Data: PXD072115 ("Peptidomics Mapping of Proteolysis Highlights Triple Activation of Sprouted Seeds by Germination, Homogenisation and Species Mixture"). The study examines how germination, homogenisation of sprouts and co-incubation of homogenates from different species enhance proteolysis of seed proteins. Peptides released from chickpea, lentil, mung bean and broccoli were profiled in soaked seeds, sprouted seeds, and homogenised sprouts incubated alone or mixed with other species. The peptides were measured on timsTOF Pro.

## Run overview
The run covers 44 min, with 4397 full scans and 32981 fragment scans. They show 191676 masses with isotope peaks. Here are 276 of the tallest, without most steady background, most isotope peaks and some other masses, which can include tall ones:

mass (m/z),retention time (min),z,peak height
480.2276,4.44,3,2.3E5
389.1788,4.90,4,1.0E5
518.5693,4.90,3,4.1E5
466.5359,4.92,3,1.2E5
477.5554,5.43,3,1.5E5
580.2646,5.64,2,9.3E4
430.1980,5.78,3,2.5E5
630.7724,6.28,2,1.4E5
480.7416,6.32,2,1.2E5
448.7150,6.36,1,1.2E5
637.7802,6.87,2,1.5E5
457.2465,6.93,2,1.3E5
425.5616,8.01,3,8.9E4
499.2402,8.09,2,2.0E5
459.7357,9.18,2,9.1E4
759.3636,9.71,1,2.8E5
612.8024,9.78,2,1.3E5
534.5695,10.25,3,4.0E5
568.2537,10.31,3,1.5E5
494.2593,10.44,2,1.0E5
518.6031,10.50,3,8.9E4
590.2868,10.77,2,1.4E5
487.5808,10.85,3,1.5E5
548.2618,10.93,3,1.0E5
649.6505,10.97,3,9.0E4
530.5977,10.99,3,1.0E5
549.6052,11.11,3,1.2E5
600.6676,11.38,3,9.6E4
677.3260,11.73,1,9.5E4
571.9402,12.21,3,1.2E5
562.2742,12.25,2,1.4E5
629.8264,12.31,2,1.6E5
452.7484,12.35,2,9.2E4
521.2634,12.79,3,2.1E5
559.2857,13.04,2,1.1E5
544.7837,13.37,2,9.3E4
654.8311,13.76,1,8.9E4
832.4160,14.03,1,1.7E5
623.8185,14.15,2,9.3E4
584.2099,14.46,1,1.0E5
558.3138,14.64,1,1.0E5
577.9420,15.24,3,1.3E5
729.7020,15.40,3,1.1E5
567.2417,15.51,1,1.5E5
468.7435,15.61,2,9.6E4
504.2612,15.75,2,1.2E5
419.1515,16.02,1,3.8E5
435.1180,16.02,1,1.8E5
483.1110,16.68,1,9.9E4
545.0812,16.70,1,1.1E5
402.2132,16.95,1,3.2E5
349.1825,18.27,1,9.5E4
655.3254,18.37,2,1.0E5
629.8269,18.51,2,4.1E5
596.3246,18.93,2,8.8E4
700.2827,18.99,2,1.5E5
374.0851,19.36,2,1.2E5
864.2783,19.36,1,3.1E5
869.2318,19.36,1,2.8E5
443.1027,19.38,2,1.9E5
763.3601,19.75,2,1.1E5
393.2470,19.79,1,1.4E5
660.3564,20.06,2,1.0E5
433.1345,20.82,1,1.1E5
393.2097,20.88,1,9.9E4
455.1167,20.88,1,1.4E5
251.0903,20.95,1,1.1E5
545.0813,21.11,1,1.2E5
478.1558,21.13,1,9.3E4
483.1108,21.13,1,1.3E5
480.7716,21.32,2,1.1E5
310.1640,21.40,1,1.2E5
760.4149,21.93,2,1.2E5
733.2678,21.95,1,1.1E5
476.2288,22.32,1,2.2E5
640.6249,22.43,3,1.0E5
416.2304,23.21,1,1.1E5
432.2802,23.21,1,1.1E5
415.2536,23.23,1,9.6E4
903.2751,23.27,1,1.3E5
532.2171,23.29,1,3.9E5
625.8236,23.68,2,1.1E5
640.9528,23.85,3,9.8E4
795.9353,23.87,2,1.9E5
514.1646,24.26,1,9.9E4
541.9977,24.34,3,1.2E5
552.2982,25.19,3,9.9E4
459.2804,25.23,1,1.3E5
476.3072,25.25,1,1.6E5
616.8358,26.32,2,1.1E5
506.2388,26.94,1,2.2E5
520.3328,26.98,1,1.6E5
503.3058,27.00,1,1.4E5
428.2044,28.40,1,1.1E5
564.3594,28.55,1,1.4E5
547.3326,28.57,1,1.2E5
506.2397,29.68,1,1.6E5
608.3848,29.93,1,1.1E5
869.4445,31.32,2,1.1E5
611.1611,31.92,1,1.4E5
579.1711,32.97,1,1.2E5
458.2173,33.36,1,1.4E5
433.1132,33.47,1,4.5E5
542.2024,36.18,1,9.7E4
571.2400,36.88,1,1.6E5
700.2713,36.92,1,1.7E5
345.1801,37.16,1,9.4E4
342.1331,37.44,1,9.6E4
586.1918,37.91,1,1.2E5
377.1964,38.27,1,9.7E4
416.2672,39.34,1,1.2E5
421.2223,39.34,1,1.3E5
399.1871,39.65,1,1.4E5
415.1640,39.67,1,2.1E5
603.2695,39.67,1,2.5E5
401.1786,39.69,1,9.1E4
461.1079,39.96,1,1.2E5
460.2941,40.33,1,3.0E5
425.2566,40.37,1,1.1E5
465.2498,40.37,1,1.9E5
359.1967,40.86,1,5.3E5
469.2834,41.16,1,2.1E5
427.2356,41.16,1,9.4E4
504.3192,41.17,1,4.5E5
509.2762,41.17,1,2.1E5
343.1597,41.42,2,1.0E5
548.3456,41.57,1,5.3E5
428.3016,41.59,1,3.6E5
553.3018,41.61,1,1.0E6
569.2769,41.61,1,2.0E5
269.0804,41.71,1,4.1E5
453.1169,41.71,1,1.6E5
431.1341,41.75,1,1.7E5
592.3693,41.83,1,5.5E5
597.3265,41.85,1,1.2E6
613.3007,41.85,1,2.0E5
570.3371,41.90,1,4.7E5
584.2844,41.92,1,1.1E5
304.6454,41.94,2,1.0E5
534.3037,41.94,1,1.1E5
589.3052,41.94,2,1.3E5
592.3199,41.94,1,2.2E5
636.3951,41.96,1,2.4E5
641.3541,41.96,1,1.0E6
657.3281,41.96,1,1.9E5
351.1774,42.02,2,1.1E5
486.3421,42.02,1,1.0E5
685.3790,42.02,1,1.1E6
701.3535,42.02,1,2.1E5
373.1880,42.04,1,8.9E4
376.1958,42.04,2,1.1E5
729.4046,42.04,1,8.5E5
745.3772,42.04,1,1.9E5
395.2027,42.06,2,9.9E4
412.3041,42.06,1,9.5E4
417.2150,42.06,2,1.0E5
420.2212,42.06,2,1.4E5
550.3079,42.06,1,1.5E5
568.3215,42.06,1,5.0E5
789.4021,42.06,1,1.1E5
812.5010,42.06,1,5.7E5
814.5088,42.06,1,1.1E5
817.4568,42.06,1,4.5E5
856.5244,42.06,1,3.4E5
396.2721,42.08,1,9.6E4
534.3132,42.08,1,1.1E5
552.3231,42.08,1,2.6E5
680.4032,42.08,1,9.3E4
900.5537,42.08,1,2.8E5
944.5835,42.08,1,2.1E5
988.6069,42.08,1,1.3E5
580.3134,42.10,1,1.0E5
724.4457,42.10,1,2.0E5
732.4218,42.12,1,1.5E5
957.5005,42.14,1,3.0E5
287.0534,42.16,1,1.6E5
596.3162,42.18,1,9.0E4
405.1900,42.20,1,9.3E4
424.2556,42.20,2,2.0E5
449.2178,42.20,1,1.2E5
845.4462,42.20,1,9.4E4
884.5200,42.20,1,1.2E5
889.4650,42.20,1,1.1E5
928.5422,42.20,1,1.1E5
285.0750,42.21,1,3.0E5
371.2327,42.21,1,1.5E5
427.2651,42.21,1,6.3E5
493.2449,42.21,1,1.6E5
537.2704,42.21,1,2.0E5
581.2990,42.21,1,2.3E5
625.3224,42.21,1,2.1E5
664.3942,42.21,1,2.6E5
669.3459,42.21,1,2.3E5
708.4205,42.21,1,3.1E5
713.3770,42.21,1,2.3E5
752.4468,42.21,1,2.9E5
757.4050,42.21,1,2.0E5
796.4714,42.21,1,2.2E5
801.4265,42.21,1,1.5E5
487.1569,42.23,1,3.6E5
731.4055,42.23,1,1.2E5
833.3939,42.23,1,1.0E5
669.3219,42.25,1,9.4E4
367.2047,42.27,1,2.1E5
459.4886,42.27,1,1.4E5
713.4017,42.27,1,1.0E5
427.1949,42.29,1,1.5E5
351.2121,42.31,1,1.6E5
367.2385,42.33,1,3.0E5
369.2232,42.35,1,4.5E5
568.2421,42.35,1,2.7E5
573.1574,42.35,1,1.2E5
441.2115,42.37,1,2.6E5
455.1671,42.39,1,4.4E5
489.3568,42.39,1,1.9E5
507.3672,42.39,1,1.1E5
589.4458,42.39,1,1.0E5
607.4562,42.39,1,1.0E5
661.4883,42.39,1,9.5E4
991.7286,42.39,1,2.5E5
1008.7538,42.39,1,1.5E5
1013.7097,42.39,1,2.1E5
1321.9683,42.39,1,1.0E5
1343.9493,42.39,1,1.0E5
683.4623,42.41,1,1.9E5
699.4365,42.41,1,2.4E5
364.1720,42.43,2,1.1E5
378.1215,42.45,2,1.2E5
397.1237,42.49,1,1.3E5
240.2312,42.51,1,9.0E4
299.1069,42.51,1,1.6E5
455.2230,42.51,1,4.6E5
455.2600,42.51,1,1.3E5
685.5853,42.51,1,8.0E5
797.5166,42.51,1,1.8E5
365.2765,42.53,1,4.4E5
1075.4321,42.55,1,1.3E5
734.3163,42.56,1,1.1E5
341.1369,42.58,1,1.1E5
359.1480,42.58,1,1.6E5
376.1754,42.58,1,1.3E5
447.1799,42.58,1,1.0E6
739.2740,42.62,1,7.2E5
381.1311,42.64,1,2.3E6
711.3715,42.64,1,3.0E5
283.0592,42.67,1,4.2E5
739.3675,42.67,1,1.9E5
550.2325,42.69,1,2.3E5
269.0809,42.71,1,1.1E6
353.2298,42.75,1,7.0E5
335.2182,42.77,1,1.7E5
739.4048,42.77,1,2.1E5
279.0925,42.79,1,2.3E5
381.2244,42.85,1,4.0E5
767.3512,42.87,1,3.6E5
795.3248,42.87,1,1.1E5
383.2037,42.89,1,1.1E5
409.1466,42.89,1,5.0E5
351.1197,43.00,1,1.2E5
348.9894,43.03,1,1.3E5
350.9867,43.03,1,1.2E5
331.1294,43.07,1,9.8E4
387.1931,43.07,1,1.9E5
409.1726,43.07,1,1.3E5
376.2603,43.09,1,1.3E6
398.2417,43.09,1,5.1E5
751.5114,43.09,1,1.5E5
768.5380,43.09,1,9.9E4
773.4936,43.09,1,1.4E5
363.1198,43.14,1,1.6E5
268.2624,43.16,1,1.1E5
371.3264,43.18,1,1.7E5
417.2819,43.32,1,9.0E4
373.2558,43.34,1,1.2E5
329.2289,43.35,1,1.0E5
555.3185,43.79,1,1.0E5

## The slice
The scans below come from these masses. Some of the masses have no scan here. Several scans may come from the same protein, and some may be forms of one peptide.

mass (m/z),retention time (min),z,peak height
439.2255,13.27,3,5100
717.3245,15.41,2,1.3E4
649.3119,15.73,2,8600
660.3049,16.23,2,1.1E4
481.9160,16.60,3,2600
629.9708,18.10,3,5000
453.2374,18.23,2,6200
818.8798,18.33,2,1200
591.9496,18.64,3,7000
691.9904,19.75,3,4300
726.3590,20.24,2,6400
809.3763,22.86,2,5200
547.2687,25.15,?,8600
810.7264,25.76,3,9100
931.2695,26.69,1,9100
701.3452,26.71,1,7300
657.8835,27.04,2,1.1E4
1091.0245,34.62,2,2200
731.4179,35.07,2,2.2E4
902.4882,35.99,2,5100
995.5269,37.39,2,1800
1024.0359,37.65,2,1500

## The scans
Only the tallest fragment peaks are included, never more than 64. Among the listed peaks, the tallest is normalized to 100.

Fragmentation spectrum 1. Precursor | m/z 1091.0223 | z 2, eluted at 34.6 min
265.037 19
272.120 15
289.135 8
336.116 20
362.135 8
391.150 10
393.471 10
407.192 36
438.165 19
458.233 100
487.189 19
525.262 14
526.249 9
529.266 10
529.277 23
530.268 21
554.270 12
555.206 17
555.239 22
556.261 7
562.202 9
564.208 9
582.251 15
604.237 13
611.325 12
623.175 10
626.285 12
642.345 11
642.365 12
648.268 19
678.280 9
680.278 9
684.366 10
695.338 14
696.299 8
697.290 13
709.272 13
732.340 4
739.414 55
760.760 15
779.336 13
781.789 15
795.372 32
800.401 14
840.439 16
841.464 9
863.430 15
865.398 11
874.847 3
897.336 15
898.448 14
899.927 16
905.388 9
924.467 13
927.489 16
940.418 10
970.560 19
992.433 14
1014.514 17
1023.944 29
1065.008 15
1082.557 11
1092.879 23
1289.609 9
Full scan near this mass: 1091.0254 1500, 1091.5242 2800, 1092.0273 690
Proposed peptide: YGDVFNVSGDLSSTPIAPRDA (very strong, 99%)
Source protein: Late embryogenesis abundant protein D-34-like isoform X1 (LOC101495601, A0A1S3DX03)
What each peak is: {"336.116": "b3", "458.233": "y4", "529.277": "y5", "582.251": "b5", "642.365": "y6", "678.280": "b6-H2O", "696.299": "b6", "739.414": "y7", "795.372": "b7", "800.401": "y16²⁺", "927.489": "y9", "1014.514": "y10"}

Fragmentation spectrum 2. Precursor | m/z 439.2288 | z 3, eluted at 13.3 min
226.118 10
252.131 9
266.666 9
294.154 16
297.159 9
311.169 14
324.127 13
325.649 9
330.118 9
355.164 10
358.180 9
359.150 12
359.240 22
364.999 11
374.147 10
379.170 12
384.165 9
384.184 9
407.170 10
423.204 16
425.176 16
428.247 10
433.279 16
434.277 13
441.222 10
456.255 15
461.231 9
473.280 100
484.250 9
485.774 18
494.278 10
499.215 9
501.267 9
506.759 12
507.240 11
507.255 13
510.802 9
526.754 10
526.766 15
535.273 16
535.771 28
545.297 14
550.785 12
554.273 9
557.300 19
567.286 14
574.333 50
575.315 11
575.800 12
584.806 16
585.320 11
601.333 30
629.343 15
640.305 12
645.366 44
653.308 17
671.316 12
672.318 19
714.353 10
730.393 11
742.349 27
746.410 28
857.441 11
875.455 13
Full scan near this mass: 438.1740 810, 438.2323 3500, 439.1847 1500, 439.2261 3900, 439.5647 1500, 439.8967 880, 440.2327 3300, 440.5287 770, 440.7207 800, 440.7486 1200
Proposed peptide: FVGHETATNIAR (very strong, 99%)
Source protein: Late embryogenesis abundant protein D-34-like isoform X1 (LOC101495601, A0A1S3DX03)
What each peak is: {"294.154": "VGH internal", "324.127": "GHE internal", "359.240": "y3", "425.176": "GHET internal", "441.222": "b4", "456.255": "y4-NH3", "473.280": "y4", "506.759": "y9²⁺", "526.754": "y10-NH3²⁺", "526.766": "b10-H2O²⁺", "535.273": "y10²⁺", "535.771": "b10²⁺", "557.300": "y5-NH3", "574.333": "y5", "575.800": "y11-H2O²⁺", "584.806": "y11²⁺", "645.366": "y6", "653.308": "b6-H2O", "671.316": "b6", "714.353": "a7", "742.349": "b7", "746.410": "y7", "857.441": "y8-H2O", "875.455": "y8"}

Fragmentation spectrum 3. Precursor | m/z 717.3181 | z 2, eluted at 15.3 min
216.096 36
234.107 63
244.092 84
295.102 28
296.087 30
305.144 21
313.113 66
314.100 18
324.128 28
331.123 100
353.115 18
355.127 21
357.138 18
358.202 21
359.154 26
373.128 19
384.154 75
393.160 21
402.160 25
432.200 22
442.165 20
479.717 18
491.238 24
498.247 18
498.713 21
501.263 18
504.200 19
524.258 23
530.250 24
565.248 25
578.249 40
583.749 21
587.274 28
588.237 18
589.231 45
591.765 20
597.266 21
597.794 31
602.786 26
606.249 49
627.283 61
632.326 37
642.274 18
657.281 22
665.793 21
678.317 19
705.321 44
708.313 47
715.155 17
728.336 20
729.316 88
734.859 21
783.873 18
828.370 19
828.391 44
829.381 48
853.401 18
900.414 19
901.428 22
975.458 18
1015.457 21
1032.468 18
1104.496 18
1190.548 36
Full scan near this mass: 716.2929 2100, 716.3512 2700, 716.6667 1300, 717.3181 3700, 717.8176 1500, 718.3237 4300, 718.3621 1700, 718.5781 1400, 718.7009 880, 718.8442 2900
Proposed peptide: NESAGFVGHETATN (very strong, 99%)
Source protein: Late embryogenesis abundant protein D-34-like isoform X1 (LOC101495601, A0A1S3DX03)
What each peak is: {"216.096": "a2", "234.107": "y2", "244.092": "b2", "305.144": "y3", "313.113": "b3-H2O", "314.100": "b3-NH3", "324.128": "GHE internal", "331.123": "b3", "384.154": "b4-H2O", "402.160": "b4", "479.717": "y9-NH3²⁺", "565.248": "b11²⁺", "588.237": "b6-H2O", "589.231": "b6-NH3", "591.765": "b12-H2O²⁺", "606.249": "b6", "705.321": "b7", "708.313": "precursor-H2O²⁺", "729.316": "y7", "828.391": "y8", "975.458": "y9", "1015.457": "y10-NH3", "1032.468": "y10", "1190.548": "y12"}

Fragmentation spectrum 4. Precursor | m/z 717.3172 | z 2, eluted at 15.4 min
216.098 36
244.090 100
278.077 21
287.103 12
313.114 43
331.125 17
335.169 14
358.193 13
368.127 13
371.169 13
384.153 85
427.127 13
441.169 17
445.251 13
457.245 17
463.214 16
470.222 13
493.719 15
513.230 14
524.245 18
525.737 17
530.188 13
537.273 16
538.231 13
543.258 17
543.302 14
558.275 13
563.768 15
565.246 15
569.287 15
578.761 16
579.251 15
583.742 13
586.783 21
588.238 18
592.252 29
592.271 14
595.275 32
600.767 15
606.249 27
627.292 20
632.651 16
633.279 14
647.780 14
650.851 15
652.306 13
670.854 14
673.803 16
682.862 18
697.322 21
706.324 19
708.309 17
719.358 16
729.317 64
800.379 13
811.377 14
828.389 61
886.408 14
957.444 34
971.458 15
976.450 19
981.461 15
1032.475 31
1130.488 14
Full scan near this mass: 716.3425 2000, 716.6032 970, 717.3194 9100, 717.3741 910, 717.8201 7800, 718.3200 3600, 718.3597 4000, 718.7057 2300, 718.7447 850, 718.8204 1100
The same precursor as scan 3 and at about the same time. The peaks in common include scan 3's b2, b3, b6, b11²⁺, y7, y8 and y10.
Proposed peptide: NESAGFVGHETATN (very strong, 99%)
Source protein: Late embryogenesis abundant protein D-34-like isoform X1 (LOC101495601, A0A1S3DX03)
What each peak is: {"216.098": "a2", "244.090": "b2", "313.114": "b3-H2O", "331.125": "b3", "384.153": "b4-H2O", "441.169": "b5-H2O", "543.258": "y11-H2O²⁺", "565.246": "b11²⁺", "588.238": "b6-H2O", "592.252": "b12-NH3²⁺", "600.767": "b12²⁺", "606.249": "b6", "708.309": "precursor-H2O²⁺", "729.317": "y7", "828.389": "y8", "957.444": "y9-H2O", "1032.475": "y10"}

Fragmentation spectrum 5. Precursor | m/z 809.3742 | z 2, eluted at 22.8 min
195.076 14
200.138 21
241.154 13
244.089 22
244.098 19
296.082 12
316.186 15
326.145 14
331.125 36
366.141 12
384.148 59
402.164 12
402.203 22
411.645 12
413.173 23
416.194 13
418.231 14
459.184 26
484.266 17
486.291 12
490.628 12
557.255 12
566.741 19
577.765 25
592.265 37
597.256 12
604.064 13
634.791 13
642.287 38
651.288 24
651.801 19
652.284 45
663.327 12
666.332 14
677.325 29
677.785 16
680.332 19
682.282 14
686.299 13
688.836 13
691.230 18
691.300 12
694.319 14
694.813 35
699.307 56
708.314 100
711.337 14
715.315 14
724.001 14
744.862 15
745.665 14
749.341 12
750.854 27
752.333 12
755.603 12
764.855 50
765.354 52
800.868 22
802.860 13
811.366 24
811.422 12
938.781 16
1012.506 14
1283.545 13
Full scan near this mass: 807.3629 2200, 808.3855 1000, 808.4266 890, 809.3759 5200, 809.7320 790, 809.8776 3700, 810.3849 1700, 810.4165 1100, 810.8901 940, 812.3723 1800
Compared with scan 3, this peptide measures about 184.11 Da heavier. Recurring here: that scan's b3 and b4. Moved by the same mass: that scan's y8 to 1012.506 (y10 here).
Proposed peptide: NESAGFVGHETATNIA (very strong, 99%)
Source protein: Late embryogenesis abundant protein D-34-like isoform X1 (LOC101495601, A0A1S3DX03)
What each peak is: {"331.125": "b3", "384.148": "b4-H2O", "402.164": "b4", "418.231": "y4", "459.184": "b5", "642.287": "b13-H2O²⁺", "651.288": "b13²⁺", "699.307": "b14-H2O²⁺", "708.314": "b14²⁺", "764.855": "b15²⁺", "765.354": "b15²⁺ 13C", "800.868": "precursor-NH3²⁺", "1012.506": "y10"}

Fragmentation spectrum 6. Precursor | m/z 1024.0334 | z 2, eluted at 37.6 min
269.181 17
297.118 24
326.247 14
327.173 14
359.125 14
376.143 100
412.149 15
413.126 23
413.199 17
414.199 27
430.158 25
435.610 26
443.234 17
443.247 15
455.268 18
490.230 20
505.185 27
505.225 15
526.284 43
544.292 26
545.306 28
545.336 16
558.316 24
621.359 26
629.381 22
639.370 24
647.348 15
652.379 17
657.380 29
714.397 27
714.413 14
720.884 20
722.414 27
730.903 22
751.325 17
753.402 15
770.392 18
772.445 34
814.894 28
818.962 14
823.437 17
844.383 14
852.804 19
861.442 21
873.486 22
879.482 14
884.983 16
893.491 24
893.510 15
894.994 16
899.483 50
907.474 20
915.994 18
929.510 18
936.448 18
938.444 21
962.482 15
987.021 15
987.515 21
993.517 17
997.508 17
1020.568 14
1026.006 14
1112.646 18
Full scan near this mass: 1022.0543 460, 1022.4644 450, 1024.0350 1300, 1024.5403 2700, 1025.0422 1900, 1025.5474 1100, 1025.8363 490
Proposed peptide: VITETLGGQVLGKFVENADG (very strong, 99%)
Source protein: Late embryogenesis abundant protein D-34-like isoform X1 (LOC101495601, A0A1S3DX03)
What each peak is: {"359.125": "y4-NH3", "376.143": "y4", "414.199": "VENA internal", "430.158": "ENAD internal", "443.247": "b4", "490.230": "FVEN internal", "505.185": "y5", "526.284": "b5-H2O", "544.292": "b5", "629.381": "a6", "639.370": "b6-H2O", "657.380": "b6", "714.397": "b7", "722.414": "b14²⁺", "751.325": "y7", "753.402": "b8-H2O", "884.983": "b17-NH3²⁺", "893.491": "b17²⁺", "899.483": "b9", "936.448": "y9"}

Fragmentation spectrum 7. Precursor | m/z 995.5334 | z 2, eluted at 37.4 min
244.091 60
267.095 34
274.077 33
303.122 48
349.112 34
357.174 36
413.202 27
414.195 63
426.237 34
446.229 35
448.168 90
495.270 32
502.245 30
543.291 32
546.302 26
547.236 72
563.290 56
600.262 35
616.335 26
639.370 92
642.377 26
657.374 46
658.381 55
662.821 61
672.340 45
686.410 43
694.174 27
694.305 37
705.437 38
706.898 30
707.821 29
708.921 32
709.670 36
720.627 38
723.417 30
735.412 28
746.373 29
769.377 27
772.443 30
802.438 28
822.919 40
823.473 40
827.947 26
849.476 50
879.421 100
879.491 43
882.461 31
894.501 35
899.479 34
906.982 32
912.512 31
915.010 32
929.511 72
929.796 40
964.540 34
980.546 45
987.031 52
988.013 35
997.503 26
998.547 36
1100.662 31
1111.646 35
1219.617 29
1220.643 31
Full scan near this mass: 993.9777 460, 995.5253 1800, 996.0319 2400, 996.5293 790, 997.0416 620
Proposed peptide: VITETLGGQVLGKFVENAD (strong, 85%)
Source protein: Late embryogenesis abundant protein D-34-like isoform X1 (LOC101495601, A0A1S3DX03)
What each peak is: {"414.195": "VENA internal", "448.168": "y4", "547.236": "y5", "639.370": "b6-H2O", "657.374": "b6", "694.305": "y6", "827.947": "b16-NH3²⁺", "879.421": "y8", "882.461": "b9-NH3", "899.479": "b9", "980.546": "b10-H2O", "987.031": "precursor-NH3²⁺", "998.547": "b10", "1111.646": "b11", "1219.617": "y11"}

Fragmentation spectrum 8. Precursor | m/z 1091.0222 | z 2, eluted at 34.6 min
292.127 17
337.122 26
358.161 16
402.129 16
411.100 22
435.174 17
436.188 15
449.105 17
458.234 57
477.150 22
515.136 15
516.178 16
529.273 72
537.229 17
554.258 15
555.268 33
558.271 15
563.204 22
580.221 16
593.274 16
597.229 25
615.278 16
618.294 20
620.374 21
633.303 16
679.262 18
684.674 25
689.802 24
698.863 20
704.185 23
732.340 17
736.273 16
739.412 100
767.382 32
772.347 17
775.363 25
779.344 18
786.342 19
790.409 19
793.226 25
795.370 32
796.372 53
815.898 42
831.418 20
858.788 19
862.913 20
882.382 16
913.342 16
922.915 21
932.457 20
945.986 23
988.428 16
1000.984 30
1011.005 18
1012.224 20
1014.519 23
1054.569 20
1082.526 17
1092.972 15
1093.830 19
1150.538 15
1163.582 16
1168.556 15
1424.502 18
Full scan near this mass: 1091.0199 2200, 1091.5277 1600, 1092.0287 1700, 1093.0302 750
Same precursor as scan 1 and at about the same time. Recurring here: scan 1's b7, y4, y5, y7 and y10.
Proposed peptide: YGDVFNVSGDLSSTPIAPRDA (strong, 90%)
Source protein: Late embryogenesis abundant protein D-34-like isoform X1 (LOC101495601, A0A1S3DX03)
What each peak is: {"458.234": "y4", "529.273": "y5", "679.262": "b6-NH3", "739.412": "y7", "795.370": "b7", "882.382": "b8", "1000.984": "y20-NH3²⁺", "1014.519": "y10", "1082.526": "precursor-NH3²⁺"}

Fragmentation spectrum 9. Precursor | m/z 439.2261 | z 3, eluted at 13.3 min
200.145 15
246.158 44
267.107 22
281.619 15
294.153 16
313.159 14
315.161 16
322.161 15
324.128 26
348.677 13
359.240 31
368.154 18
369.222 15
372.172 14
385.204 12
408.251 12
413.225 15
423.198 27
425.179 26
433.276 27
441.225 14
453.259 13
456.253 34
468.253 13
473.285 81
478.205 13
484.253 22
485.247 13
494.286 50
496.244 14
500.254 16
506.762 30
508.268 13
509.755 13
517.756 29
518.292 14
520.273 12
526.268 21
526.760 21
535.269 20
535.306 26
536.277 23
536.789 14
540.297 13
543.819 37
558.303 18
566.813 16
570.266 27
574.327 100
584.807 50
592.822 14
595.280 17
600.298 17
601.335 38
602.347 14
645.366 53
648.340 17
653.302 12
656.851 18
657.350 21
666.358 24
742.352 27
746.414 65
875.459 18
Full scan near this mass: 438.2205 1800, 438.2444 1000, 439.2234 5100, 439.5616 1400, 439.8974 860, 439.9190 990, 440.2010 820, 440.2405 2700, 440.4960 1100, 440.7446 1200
The same precursor as scan 2 and at about the same time. Shared peaks include that scan's y4, y5, y6, y7, y8, y9²⁺, y10²⁺ and y11²⁺.
Proposed peptide: FVGHETATNIAR (strong, 90%)
Source protein: Late embryogenesis abundant protein D-34-like isoform X1 (LOC101495601, A0A1S3DX03)
What each peak is: {"246.158": "y2", "267.107": "HE internal", "324.128": "GHE internal", "359.240": "y3", "368.154": "HET internal", "423.198": "VGHE internal", "425.179": "GHET internal", "441.225": "b4", "456.253": "y4-NH3", "473.285": "y4", "506.762": "y9²⁺", "526.268": "y10-H2O²⁺", "526.760": "b10-H2O²⁺", "535.269": "y10²⁺", "570.266": "b5", "574.327": "y5", "584.807": "y11²⁺", "645.366": "y6", "653.302": "b6-H2O", "742.352": "b7", "746.414": "y7", "875.459": "y8"}

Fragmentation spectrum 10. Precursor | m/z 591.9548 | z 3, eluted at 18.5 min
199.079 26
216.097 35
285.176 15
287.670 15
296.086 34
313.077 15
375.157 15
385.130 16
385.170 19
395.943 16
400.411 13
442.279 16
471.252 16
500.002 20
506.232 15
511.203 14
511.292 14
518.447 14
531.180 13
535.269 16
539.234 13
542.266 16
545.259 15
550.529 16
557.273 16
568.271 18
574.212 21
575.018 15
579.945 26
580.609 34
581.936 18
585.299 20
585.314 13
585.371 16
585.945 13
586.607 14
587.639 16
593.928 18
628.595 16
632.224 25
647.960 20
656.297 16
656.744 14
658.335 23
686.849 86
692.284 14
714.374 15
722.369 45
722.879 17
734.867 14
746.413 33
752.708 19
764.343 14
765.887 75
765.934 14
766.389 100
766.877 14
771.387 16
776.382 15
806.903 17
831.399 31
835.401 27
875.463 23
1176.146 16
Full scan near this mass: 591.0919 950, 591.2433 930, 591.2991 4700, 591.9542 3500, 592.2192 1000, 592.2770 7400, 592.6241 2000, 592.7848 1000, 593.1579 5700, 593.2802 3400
Compared with scan 2, the neutral mass is about 458.18 Da heavier. Shared peaks include scan 2's y7, y8 and y10²⁺.
Proposed peptide: NESAGFVGHETATNIAR (very strong, 99%)
Source protein: Late embryogenesis abundant protein D-34-like isoform X1 (LOC101495601, A0A1S3DX03)
What each peak is: {"216.097": "a2", "287.670": "y5²⁺", "385.130": "b4-NH3", "535.269": "y10²⁺", "585.945": "precursor-H2O³⁺", "658.335": "y12²⁺", "686.849": "y13²⁺", "722.369": "y14²⁺", "746.413": "y7", "765.887": "y15²⁺", "766.389": "y15²⁺ 13C", "875.463": "y8"}

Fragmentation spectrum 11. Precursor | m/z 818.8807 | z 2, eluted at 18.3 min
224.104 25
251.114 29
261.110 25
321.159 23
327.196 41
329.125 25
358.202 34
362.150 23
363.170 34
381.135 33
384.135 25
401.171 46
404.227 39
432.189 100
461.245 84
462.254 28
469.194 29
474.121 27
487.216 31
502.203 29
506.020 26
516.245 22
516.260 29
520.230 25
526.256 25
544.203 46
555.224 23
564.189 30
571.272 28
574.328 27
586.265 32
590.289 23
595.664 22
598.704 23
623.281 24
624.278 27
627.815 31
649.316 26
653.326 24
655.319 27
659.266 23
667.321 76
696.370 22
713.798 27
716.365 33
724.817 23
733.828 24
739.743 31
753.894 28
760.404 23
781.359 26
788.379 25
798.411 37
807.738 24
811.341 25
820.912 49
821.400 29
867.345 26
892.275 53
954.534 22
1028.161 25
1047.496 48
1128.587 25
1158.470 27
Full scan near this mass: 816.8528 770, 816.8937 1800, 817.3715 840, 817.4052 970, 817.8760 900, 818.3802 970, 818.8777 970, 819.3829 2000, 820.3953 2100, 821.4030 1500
Proposed peptide: ATMQSAEDQTLGQTR (weak, 50%)
Source protein: Late embryogenesis abundant protein D-34-like isoform X1 (LOC101495601, A0A1S3DX03), if the peptide is right
What each peak is: {"404.227": "y3", "432.189": "b4", "461.245": "y4", "502.203": "b5-NH3", "574.328": "y5", "667.321": "y12²⁺", "1047.496": "y9"}

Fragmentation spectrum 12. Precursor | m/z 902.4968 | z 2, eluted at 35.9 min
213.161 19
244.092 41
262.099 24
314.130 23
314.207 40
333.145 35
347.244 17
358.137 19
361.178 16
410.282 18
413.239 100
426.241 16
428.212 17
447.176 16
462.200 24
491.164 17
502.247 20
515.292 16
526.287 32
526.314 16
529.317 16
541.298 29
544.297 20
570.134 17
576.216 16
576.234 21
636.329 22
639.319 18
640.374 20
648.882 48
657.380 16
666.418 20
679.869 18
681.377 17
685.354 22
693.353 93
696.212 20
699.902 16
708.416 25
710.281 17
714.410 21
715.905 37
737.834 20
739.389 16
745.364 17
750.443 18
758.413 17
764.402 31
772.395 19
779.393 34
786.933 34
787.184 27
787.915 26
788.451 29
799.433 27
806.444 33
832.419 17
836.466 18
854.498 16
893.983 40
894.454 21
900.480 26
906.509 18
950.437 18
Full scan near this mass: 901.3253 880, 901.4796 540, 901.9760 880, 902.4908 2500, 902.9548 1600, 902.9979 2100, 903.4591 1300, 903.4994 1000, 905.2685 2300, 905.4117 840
Relative to scan 7, the neutral mass is about 186.07 Da lighter. Shared peaks include that scan's b6. Shifted by that mass: that scan's y4 to 262.099 (y2 here), y8 to 693.353 (y6 here).
Proposed peptide: VITETLGGQVLGKFVEN (very strong, 99%)
Source protein: Late embryogenesis abundant protein D-34-like isoform X1 (LOC101495601, A0A1S3DX03)
What each peak is: {"213.161": "b2", "244.092": "y2-H2O", "262.099": "y2", "314.207": "b3", "361.178": "y3", "526.287": "b5-H2O", "544.297": "b5", "636.329": "y5", "640.374": "b13-NH3²⁺", "648.882": "b13²⁺", "657.380": "b6", "681.377": "y13²⁺", "693.353": "y6", "714.410": "b7", "787.915": "y15-NH3²⁺", "806.444": "y7", "836.466": "b16²⁺", "893.983": "precursor-NH3²⁺"}

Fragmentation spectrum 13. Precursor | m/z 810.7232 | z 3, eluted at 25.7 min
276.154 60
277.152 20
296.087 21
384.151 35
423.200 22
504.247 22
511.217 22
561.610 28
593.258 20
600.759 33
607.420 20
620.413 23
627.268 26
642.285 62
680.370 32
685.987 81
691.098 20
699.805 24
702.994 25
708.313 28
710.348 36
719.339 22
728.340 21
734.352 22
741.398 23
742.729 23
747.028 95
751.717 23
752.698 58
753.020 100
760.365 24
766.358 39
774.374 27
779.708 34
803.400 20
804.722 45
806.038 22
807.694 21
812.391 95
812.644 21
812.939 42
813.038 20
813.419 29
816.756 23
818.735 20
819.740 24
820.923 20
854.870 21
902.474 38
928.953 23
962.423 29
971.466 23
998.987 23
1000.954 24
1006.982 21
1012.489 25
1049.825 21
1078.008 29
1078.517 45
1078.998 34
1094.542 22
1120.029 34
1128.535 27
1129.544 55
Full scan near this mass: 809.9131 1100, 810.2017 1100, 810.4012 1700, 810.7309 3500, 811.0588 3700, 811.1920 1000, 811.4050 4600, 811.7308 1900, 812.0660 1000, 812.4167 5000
Proposed peptide: NESAGFVGHETATNIARNEGVTVG (weak, 60%)
Source protein: Late embryogenesis abundant protein D-34-like isoform X1 (LOC101495601, A0A1S3DX03), if the peptide is right
What each peak is: {"276.154": "y3", "384.151": "b4-H2O", "423.200": "VGHE internal", "600.759": "b12²⁺", "642.285": "b13-H2O²⁺", "699.805": "b14-NH3²⁺", "708.313": "b14²⁺", "804.722": "precursor-H2O³⁺", "813.419": "y8-H2O", "902.474": "y9", "1078.008": "b21²⁺", "1078.517": "b21²⁺ 13C", "1120.029": "b22-NH3²⁺", "1128.535": "b22²⁺"}

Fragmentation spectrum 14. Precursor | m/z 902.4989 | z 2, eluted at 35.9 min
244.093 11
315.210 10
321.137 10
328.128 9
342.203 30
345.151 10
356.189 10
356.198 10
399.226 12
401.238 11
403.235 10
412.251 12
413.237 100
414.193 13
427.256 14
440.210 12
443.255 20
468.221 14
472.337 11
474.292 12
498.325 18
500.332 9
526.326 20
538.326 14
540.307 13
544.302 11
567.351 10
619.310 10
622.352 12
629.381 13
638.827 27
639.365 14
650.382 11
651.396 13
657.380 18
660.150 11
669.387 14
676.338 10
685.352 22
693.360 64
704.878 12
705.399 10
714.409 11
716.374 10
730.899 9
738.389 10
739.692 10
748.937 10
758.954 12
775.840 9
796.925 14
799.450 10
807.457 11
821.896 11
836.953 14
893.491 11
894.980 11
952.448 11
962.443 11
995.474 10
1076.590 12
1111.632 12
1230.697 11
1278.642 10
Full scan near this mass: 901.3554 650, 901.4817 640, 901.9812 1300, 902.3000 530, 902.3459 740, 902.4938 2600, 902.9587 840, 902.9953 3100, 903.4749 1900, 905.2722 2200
Same precursor as scan 12 and at about the same time. The peaks in common include that scan's b5, b6, b7 and y6.
Proposed peptide: VITETLGGQVLGKFVEN (moderate, 80%)
Source protein: Late embryogenesis abundant protein D-34-like isoform X1 (LOC101495601, A0A1S3DX03), if the peptide is right
What each peak is: {"244.093": "y2-H2O", "356.198": "LGGQ internal", "443.255": "b4", "544.302": "b5", "619.310": "y5-NH3", "622.352": "y12-NH3²⁺", "639.365": "b6-H2O", "657.380": "b6", "676.338": "y6-NH3", "693.360": "y6", "714.409": "b7", "893.491": "precursor-H2O²⁺", "1111.632": "b11"}

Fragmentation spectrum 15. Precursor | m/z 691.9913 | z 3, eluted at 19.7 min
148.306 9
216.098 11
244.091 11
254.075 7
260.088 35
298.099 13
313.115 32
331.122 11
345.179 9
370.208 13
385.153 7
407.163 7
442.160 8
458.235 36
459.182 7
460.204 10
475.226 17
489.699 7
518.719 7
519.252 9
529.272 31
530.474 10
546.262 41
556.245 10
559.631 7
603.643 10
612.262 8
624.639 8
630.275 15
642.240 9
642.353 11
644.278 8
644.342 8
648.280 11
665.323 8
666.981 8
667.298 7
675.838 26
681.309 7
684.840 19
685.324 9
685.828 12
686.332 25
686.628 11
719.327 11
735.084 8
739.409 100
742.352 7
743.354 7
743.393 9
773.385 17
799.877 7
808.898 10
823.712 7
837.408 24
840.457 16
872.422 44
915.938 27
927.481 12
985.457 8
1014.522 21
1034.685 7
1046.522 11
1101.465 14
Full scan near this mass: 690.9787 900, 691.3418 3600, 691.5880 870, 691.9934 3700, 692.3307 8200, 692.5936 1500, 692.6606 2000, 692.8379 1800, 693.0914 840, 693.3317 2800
Relative to scan 10, the neutral mass is about 300.11 Da heavier. Moved by the same mass, divided by the ion's charge: scan 10's y7 to 1046.522 (y10 here), y10²⁺ to 685.324 (y13²⁺ here), y14²⁺ to 872.422 (y17²⁺ here), y15²⁺ to 915.938 (y18²⁺ here).
Proposed peptide: NESAGFVGHETATNIARNEG (strong, 90%)
Source protein: Late embryogenesis abundant protein D-34-like isoform X1 (LOC101495601, A0A1S3DX03)
What each peak is: {"216.098": "a2", "244.091": "b2", "313.115": "b3-H2O", "331.122": "b3", "442.160": "b5-NH3", "459.182": "b5", "475.226": "y4", "546.262": "y5", "556.245": "b11-H2O²⁺", "685.324": "y13²⁺", "685.828": "y13²⁺ 13C", "773.385": "y7", "799.877": "y15-NH3²⁺", "872.422": "y17²⁺", "915.938": "y18²⁺", "1046.522": "y10"}

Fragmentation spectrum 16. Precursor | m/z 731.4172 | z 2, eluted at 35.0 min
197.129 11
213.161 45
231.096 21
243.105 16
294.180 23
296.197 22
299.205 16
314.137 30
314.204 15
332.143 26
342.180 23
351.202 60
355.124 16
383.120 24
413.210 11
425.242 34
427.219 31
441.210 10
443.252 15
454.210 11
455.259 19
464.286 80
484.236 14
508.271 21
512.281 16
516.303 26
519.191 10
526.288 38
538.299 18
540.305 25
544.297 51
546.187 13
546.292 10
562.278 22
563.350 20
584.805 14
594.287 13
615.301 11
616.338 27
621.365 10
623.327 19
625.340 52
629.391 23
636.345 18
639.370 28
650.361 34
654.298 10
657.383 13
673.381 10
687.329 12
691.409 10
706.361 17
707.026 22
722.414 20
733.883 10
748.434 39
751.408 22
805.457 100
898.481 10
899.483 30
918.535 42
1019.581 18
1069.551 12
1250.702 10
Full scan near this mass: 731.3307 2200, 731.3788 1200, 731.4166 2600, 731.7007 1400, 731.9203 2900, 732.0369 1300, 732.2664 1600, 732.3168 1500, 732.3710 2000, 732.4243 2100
Relative to scan 12, the neutral mass is about 342.16 Da lighter. Recurring here: scan 12's b2, b3, b5 and b6. Moved by the same mass: that scan's y6 to 351.202 (y3 here), y7 to 464.286 (y4 here).
Proposed peptide: VITETLGGQVLGKF (very strong, 99%)
Source protein: Late embryogenesis abundant protein D-34-like isoform X1 (LOC101495601, A0A1S3DX03)
What each peak is: {"213.161": "b2", "231.096": "TE internal", "294.180": "y2", "296.197": "b3-H2O", "299.205": "LGK internal", "314.204": "b3", "332.143": "TET internal", "351.202": "y3", "425.242": "b4-H2O", "443.252": "b4", "464.286": "y4", "516.303": "a5", "526.288": "b5-H2O", "544.297": "b5", "563.350": "y5", "616.338": "y12-H2O²⁺", "625.340": "y12²⁺", "629.391": "a6", "639.370": "b6-H2O", "657.383": "b6", "673.381": "y13-NH3²⁺", "691.409": "y6", "722.414": "precursor-H2O²⁺", "748.434": "y7", "805.457": "y8", "899.483": "b9", "918.535": "y9", "1019.581": "y10"}

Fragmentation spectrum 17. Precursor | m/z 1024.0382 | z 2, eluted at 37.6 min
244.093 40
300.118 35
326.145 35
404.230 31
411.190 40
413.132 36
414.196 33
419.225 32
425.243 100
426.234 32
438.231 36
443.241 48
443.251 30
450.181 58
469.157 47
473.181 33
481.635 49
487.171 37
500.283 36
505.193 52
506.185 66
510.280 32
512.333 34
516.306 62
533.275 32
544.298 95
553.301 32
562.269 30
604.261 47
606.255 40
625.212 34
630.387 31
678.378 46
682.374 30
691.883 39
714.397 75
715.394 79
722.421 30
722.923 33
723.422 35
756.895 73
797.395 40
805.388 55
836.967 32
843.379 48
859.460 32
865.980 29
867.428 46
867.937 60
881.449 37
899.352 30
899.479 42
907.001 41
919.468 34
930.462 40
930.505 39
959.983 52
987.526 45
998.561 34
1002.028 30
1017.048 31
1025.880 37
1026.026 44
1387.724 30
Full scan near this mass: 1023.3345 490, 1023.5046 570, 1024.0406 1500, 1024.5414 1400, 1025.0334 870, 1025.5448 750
The same precursor as scan 6 and at about the same time. Shared peaks include that scan's b4, b5, b7, b9, b14²⁺ and y5.
Proposed peptide: VITETLGGQVLGKFVENADG (strong, 85%)
Source protein: Late embryogenesis abundant protein D-34-like isoform X1 (LOC101495601, A0A1S3DX03)
What each peak is: {"244.093": "y3-H2O", "414.196": "VENA internal", "425.243": "b4-H2O", "443.251": "b4", "487.171": "y5-H2O", "505.193": "y5", "516.306": "a5", "544.298": "b5", "604.261": "y6", "714.397": "b7", "722.421": "b14²⁺", "722.923": "b14²⁺ 13C", "723.422": "b14²⁺ 13C2", "867.428": "y17²⁺", "867.937": "y17²⁺ 13C", "899.479": "b9", "998.561": "b10"}

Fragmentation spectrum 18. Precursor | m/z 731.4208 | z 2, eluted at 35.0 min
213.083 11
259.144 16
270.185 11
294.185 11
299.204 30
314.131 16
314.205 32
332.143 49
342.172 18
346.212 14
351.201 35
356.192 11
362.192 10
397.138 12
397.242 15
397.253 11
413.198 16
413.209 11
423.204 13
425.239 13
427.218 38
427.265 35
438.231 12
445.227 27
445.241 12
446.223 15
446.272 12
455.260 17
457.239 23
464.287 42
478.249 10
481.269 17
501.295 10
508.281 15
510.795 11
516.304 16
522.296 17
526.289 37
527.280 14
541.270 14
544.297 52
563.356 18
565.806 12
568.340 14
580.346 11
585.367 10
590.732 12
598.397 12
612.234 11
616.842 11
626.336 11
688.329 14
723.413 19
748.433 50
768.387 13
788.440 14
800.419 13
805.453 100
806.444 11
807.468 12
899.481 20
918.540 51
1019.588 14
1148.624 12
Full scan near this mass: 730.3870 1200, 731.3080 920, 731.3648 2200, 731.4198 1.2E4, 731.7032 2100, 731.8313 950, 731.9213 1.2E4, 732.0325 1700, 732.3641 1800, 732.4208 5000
Same precursor as scan 16 and at about the same time. The peaks in common include scan 16's y2, y3, y4, y5, y7, y8, y9 and y10.
Proposed peptide: VITETLGGQVLGKF (very strong, 99%)
Source protein: Late embryogenesis abundant protein D-34-like isoform X1 (LOC101495601, A0A1S3DX03)
What each peak is: {"294.185": "y2", "314.131": "TET-H2O internal", "314.205": "b3", "332.143": "TET internal", "351.201": "y3", "356.192": "LGGQ internal", "425.239": "b4-H2O", "445.227": "ITET internal", "446.272": "y4-H2O", "464.287": "y4", "501.295": "y10-H2O²⁺", "516.304": "a5", "526.289": "b5-H2O", "544.297": "b5", "563.356": "y5", "565.806": "y11-H2O²⁺", "748.433": "y7", "788.440": "y8-NH3", "805.453": "y8", "899.481": "b9", "918.540": "y9", "1019.588": "y10", "1148.624": "y11"}

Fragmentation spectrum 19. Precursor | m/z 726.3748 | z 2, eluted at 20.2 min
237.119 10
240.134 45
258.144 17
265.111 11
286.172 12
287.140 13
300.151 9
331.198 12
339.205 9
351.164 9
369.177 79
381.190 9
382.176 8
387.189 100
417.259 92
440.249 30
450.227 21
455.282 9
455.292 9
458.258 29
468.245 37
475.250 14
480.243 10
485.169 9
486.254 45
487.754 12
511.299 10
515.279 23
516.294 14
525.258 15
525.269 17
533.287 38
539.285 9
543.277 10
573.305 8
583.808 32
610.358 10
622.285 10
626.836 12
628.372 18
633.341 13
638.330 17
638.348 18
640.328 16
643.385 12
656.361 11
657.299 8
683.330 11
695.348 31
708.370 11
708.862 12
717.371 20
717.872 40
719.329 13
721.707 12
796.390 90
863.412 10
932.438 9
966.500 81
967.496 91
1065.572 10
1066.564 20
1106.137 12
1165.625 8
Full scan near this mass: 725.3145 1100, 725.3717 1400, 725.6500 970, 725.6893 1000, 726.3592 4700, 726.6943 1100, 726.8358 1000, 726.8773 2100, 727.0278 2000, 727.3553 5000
Proposed peptide: EGVTVGLTYDGGKR (very strong, 99%)
Source protein: Late embryogenesis abundant protein D-34-like isoform X1 (LOC101495601, A0A1S3DX03)
What each peak is: {"258.144": "a3", "369.177": "b4-H2O", "387.189": "b4", "417.259": "y4", "458.258": "a5", "468.245": "b5-H2O", "486.254": "b5", "515.279": "a6", "525.269": "b6-H2O", "533.287": "y10²⁺", "543.277": "b6", "583.808": "y11²⁺", "633.341": "y12²⁺", "638.348": "b7-H2O", "656.361": "b7", "695.348": "y6", "717.371": "precursor-H2O²⁺", "717.872": "precursor-NH3²⁺", "796.390": "y7", "966.500": "y9", "967.496": "y9 13C", "1065.572": "y10"}

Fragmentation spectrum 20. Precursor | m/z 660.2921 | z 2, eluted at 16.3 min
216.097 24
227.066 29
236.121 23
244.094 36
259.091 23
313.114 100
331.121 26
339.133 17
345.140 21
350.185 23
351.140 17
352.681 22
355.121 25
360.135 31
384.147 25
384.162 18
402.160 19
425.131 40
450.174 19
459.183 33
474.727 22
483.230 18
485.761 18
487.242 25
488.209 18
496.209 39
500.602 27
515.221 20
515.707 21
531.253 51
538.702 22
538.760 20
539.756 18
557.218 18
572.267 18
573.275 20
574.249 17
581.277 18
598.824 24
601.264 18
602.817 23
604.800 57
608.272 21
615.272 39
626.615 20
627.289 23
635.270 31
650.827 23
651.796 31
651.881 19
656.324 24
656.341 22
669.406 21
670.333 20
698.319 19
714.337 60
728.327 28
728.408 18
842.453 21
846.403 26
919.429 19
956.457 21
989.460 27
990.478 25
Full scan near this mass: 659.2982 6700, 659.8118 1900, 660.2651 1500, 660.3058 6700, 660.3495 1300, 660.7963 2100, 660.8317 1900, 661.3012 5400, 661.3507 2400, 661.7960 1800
Relative to scan 4, the neutral mass is about 114.05 Da lighter. Recurring here: that scan's b2 and b3. Shifted by that mass: scan 4's y7 to 615.272 (y6 here), y8 to 714.337 (y7 here).
Proposed peptide: NESAGFVGHETAT (very strong, 99%)
Source protein: Late embryogenesis abundant protein D-34-like isoform X1 (LOC101495601, A0A1S3DX03)
What each peak is: {"216.097": "a2", "227.066": "b2-NH3", "244.094": "b2", "313.114": "b3-H2O", "331.121": "b3", "345.140": "ESAG internal", "384.147": "b4-H2O", "402.160": "b4", "459.183": "b5", "538.760": "y11²⁺", "615.272": "y6", "651.796": "precursor-NH3²⁺", "714.337": "y7", "989.460": "y10"}

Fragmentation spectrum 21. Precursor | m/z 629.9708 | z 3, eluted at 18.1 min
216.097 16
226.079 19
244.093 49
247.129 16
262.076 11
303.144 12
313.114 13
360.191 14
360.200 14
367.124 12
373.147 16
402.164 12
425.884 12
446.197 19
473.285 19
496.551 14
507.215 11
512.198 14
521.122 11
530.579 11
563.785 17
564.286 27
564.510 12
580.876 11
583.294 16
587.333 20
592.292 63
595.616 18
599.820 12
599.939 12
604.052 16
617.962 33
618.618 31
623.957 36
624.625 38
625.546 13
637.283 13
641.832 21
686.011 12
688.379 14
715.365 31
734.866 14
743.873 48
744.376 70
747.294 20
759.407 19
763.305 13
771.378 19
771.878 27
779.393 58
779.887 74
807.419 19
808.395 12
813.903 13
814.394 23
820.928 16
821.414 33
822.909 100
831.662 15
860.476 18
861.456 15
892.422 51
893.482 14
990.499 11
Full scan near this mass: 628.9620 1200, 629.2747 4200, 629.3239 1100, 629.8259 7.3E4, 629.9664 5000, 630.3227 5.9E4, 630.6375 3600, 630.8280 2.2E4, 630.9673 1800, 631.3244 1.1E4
Compared with scan 10, the neutral mass is about 114.05 Da heavier. Moved by the same mass, divided by the ion's charge: that scan's y10²⁺ to 592.292 (y11²⁺ here), y12²⁺ to 715.365 (y13²⁺ here), y13²⁺ to 743.873 (y14²⁺ here), y14²⁺ to 779.393 (y15²⁺ here), y15²⁺ to 822.909 (y16²⁺ here).
Proposed peptide: NESAGFVGHETATNIARN (very strong, 99%)
Source protein: Late embryogenesis abundant protein D-34-like isoform X1 (LOC101495601, A0A1S3DX03)
What each peak is: {"216.097": "a2", "226.079": "b2-H2O", "244.093": "b2", "313.114": "b3-H2O", "360.200": "y3", "402.164": "b4", "473.285": "y4", "563.785": "y10²⁺", "583.294": "y11-H2O²⁺", "587.333": "y5", "592.292": "y11²⁺", "623.957": "precursor-H2O³⁺", "641.832": "y12²⁺", "688.379": "y6", "715.365": "y13²⁺", "734.866": "y14-H2O²⁺", "743.873": "y14²⁺", "744.376": "y14²⁺ 13C", "759.407": "y7", "779.393": "y15²⁺", "813.903": "y16-H2O²⁺", "814.394": "y16-NH3²⁺", "822.909": "y16²⁺"}

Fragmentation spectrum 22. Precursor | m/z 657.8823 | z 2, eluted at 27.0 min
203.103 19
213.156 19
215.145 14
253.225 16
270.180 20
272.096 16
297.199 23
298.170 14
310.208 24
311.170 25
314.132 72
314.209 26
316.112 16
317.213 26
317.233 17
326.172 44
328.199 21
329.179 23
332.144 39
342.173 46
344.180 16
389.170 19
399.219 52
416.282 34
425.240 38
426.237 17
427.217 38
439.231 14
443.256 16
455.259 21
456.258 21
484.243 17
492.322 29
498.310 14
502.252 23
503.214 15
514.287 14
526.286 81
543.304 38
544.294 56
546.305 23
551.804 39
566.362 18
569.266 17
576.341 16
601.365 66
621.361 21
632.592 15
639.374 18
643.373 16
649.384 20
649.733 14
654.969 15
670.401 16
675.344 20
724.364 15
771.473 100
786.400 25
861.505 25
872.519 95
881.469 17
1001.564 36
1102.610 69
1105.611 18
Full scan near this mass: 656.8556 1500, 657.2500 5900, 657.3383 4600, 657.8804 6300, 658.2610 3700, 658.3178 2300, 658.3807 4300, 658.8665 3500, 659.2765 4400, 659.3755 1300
Relative to scan 16, the neutral mass is about 147.07 Da lighter. Shared peaks include scan 16's b2, b3, b4 and b5. Shifted by that mass: that scan's y4 to 317.213 (y3 here), y5 to 416.282 (y4 here), y7 to 601.365 (y6 here), y9 to 771.473 (y8 here), y10 to 872.519 (y9 here).
Proposed peptide: VITETLGGQVLGK (very strong, 99%)
Source protein: Late embryogenesis abundant protein D-34-like isoform X1 (LOC101495601, A0A1S3DX03)
What each peak is: {"213.156": "b2", "270.180": "VLG internal", "314.132": "TET-H2O internal", "314.209": "b3", "317.213": "y3", "326.172": "ITE-H2O internal", "329.179": "TLGG internal", "332.144": "TET internal", "344.180": "ITE internal", "416.282": "y4", "425.240": "b4-H2O", "443.256": "b4", "526.286": "b5-H2O", "543.304": "y11-NH3²⁺", "544.294": "b5", "551.804": "y11²⁺", "601.365": "y6", "639.374": "b6-H2O", "649.384": "precursor-NH3²⁺", "771.473": "y8", "872.519": "y9", "881.469": "b9-H2O", "1001.564": "y10", "1102.610": "y11"}

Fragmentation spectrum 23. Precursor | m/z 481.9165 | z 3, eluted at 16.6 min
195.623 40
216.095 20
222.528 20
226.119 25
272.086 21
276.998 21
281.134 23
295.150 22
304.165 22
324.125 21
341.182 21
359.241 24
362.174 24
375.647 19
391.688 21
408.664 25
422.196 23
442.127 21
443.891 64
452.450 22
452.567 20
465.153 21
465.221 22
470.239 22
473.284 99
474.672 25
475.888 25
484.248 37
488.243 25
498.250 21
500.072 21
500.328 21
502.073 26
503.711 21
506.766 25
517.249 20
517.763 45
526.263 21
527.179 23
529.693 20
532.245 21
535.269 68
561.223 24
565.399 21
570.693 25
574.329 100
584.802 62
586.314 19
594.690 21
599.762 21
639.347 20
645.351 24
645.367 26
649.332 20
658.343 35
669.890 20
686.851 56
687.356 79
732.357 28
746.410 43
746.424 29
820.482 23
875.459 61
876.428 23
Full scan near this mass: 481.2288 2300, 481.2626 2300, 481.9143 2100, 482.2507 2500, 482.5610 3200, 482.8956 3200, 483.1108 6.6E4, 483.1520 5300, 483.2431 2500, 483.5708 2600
Against scan 2, this peptide measures about 128.06 Da heavier. The peaks in common include that scan's y4, y5, y6, y7, y8, y9²⁺, y10²⁺ and y11²⁺.
Proposed peptide: AGFVGHETATNIAR (very strong, 99%)
Source protein: Late embryogenesis abundant protein D-34-like isoform X1 (LOC101495601, A0A1S3DX03)
What each peak is: {"304.165": "GFV internal", "359.241": "y3", "473.284": "y4", "498.250": "y9-NH3²⁺", "506.766": "y9²⁺", "526.263": "y10-H2O²⁺", "535.269": "y10²⁺", "574.329": "y5", "584.802": "y11²⁺", "645.367": "y6", "649.332": "y12-H2O²⁺", "658.343": "y12²⁺", "686.851": "y13²⁺", "687.356": "y13²⁺ 13C", "746.410": "y7", "875.459": "y8"}

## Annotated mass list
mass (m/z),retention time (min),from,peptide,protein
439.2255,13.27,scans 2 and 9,FVGHETATNIAR,Late embryogenesis abundant protein D-34-like isoform X1 (A0A1S3DX03)
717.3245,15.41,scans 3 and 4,NESAGFVGHETATN,Late embryogenesis abundant protein D-34-like isoform X1 (A0A1S3DX03)
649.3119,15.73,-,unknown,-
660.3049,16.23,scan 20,NESAGFVGHETAT,Late embryogenesis abundant protein D-34-like isoform X1 (A0A1S3DX03)
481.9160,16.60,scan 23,AGFVGHETATNIAR,Late embryogenesis abundant protein D-34-like isoform X1 (A0A1S3DX03)
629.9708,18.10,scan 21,NESAGFVGHETATNIARN,Late embryogenesis abundant protein D-34-like isoform X1 (A0A1S3DX03)
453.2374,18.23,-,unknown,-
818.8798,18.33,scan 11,ATMQSAEDQTLGQTR (uncertain),"Late embryogenesis abundant protein D-34-like isoform X1 (A0A1S3DX03), if the peptide is right"
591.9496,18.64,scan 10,NESAGFVGHETATNIAR,Late embryogenesis abundant protein D-34-like isoform X1 (A0A1S3DX03)
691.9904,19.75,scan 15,NESAGFVGHETATNIARNEG,Late embryogenesis abundant protein D-34-like isoform X1 (A0A1S3DX03)
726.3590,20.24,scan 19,EGVTVGLTYDGGKR,Late embryogenesis abundant protein D-34-like isoform X1 (A0A1S3DX03)
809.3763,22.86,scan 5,NESAGFVGHETATNIA,Late embryogenesis abundant protein D-34-like isoform X1 (A0A1S3DX03)
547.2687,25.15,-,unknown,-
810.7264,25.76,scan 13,NESAGFVGHETATNIARNEGVTVG (uncertain),"Late embryogenesis abundant protein D-34-like isoform X1 (A0A1S3DX03), if the peptide is right"
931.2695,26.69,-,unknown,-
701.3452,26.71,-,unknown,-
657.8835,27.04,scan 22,VITETLGGQVLGK,Late embryogenesis abundant protein D-34-like isoform X1 (A0A1S3DX03)
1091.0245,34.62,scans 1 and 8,YGDVFNVSGDLSSTPIAPRDA,Late embryogenesis abundant protein D-34-like isoform X1 (A0A1S3DX03)
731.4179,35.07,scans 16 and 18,VITETLGGQVLGKF,Late embryogenesis abundant protein D-34-like isoform X1 (A0A1S3DX03)
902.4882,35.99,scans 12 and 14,VITETLGGQVLGKFVEN,Late embryogenesis abundant protein D-34-like isoform X1 (A0A1S3DX03)
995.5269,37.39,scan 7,VITETLGGQVLGKFVENAD,Late embryogenesis abundant protein D-34-like isoform X1 (A0A1S3DX03)
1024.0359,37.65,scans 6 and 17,VITETLGGQVLGKFVENADG,Late embryogenesis abundant protein D-34-like isoform X1 (A0A1S3DX03)

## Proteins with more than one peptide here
- Scans 1, 2, 3, 4, 5, 6, 7, 8, 9, 10, 12, 15, 16, 17, 18, 19, 20, 21, 22 and 23: 15 peptides of Late embryogenesis abundant protein D-34-like isoform X1 (LOC101495601, A0A1S3DX03). These scans cover residues 16-36 and 66-117 of its 210 residues. Scans 11, 13 and 14 may belong here too.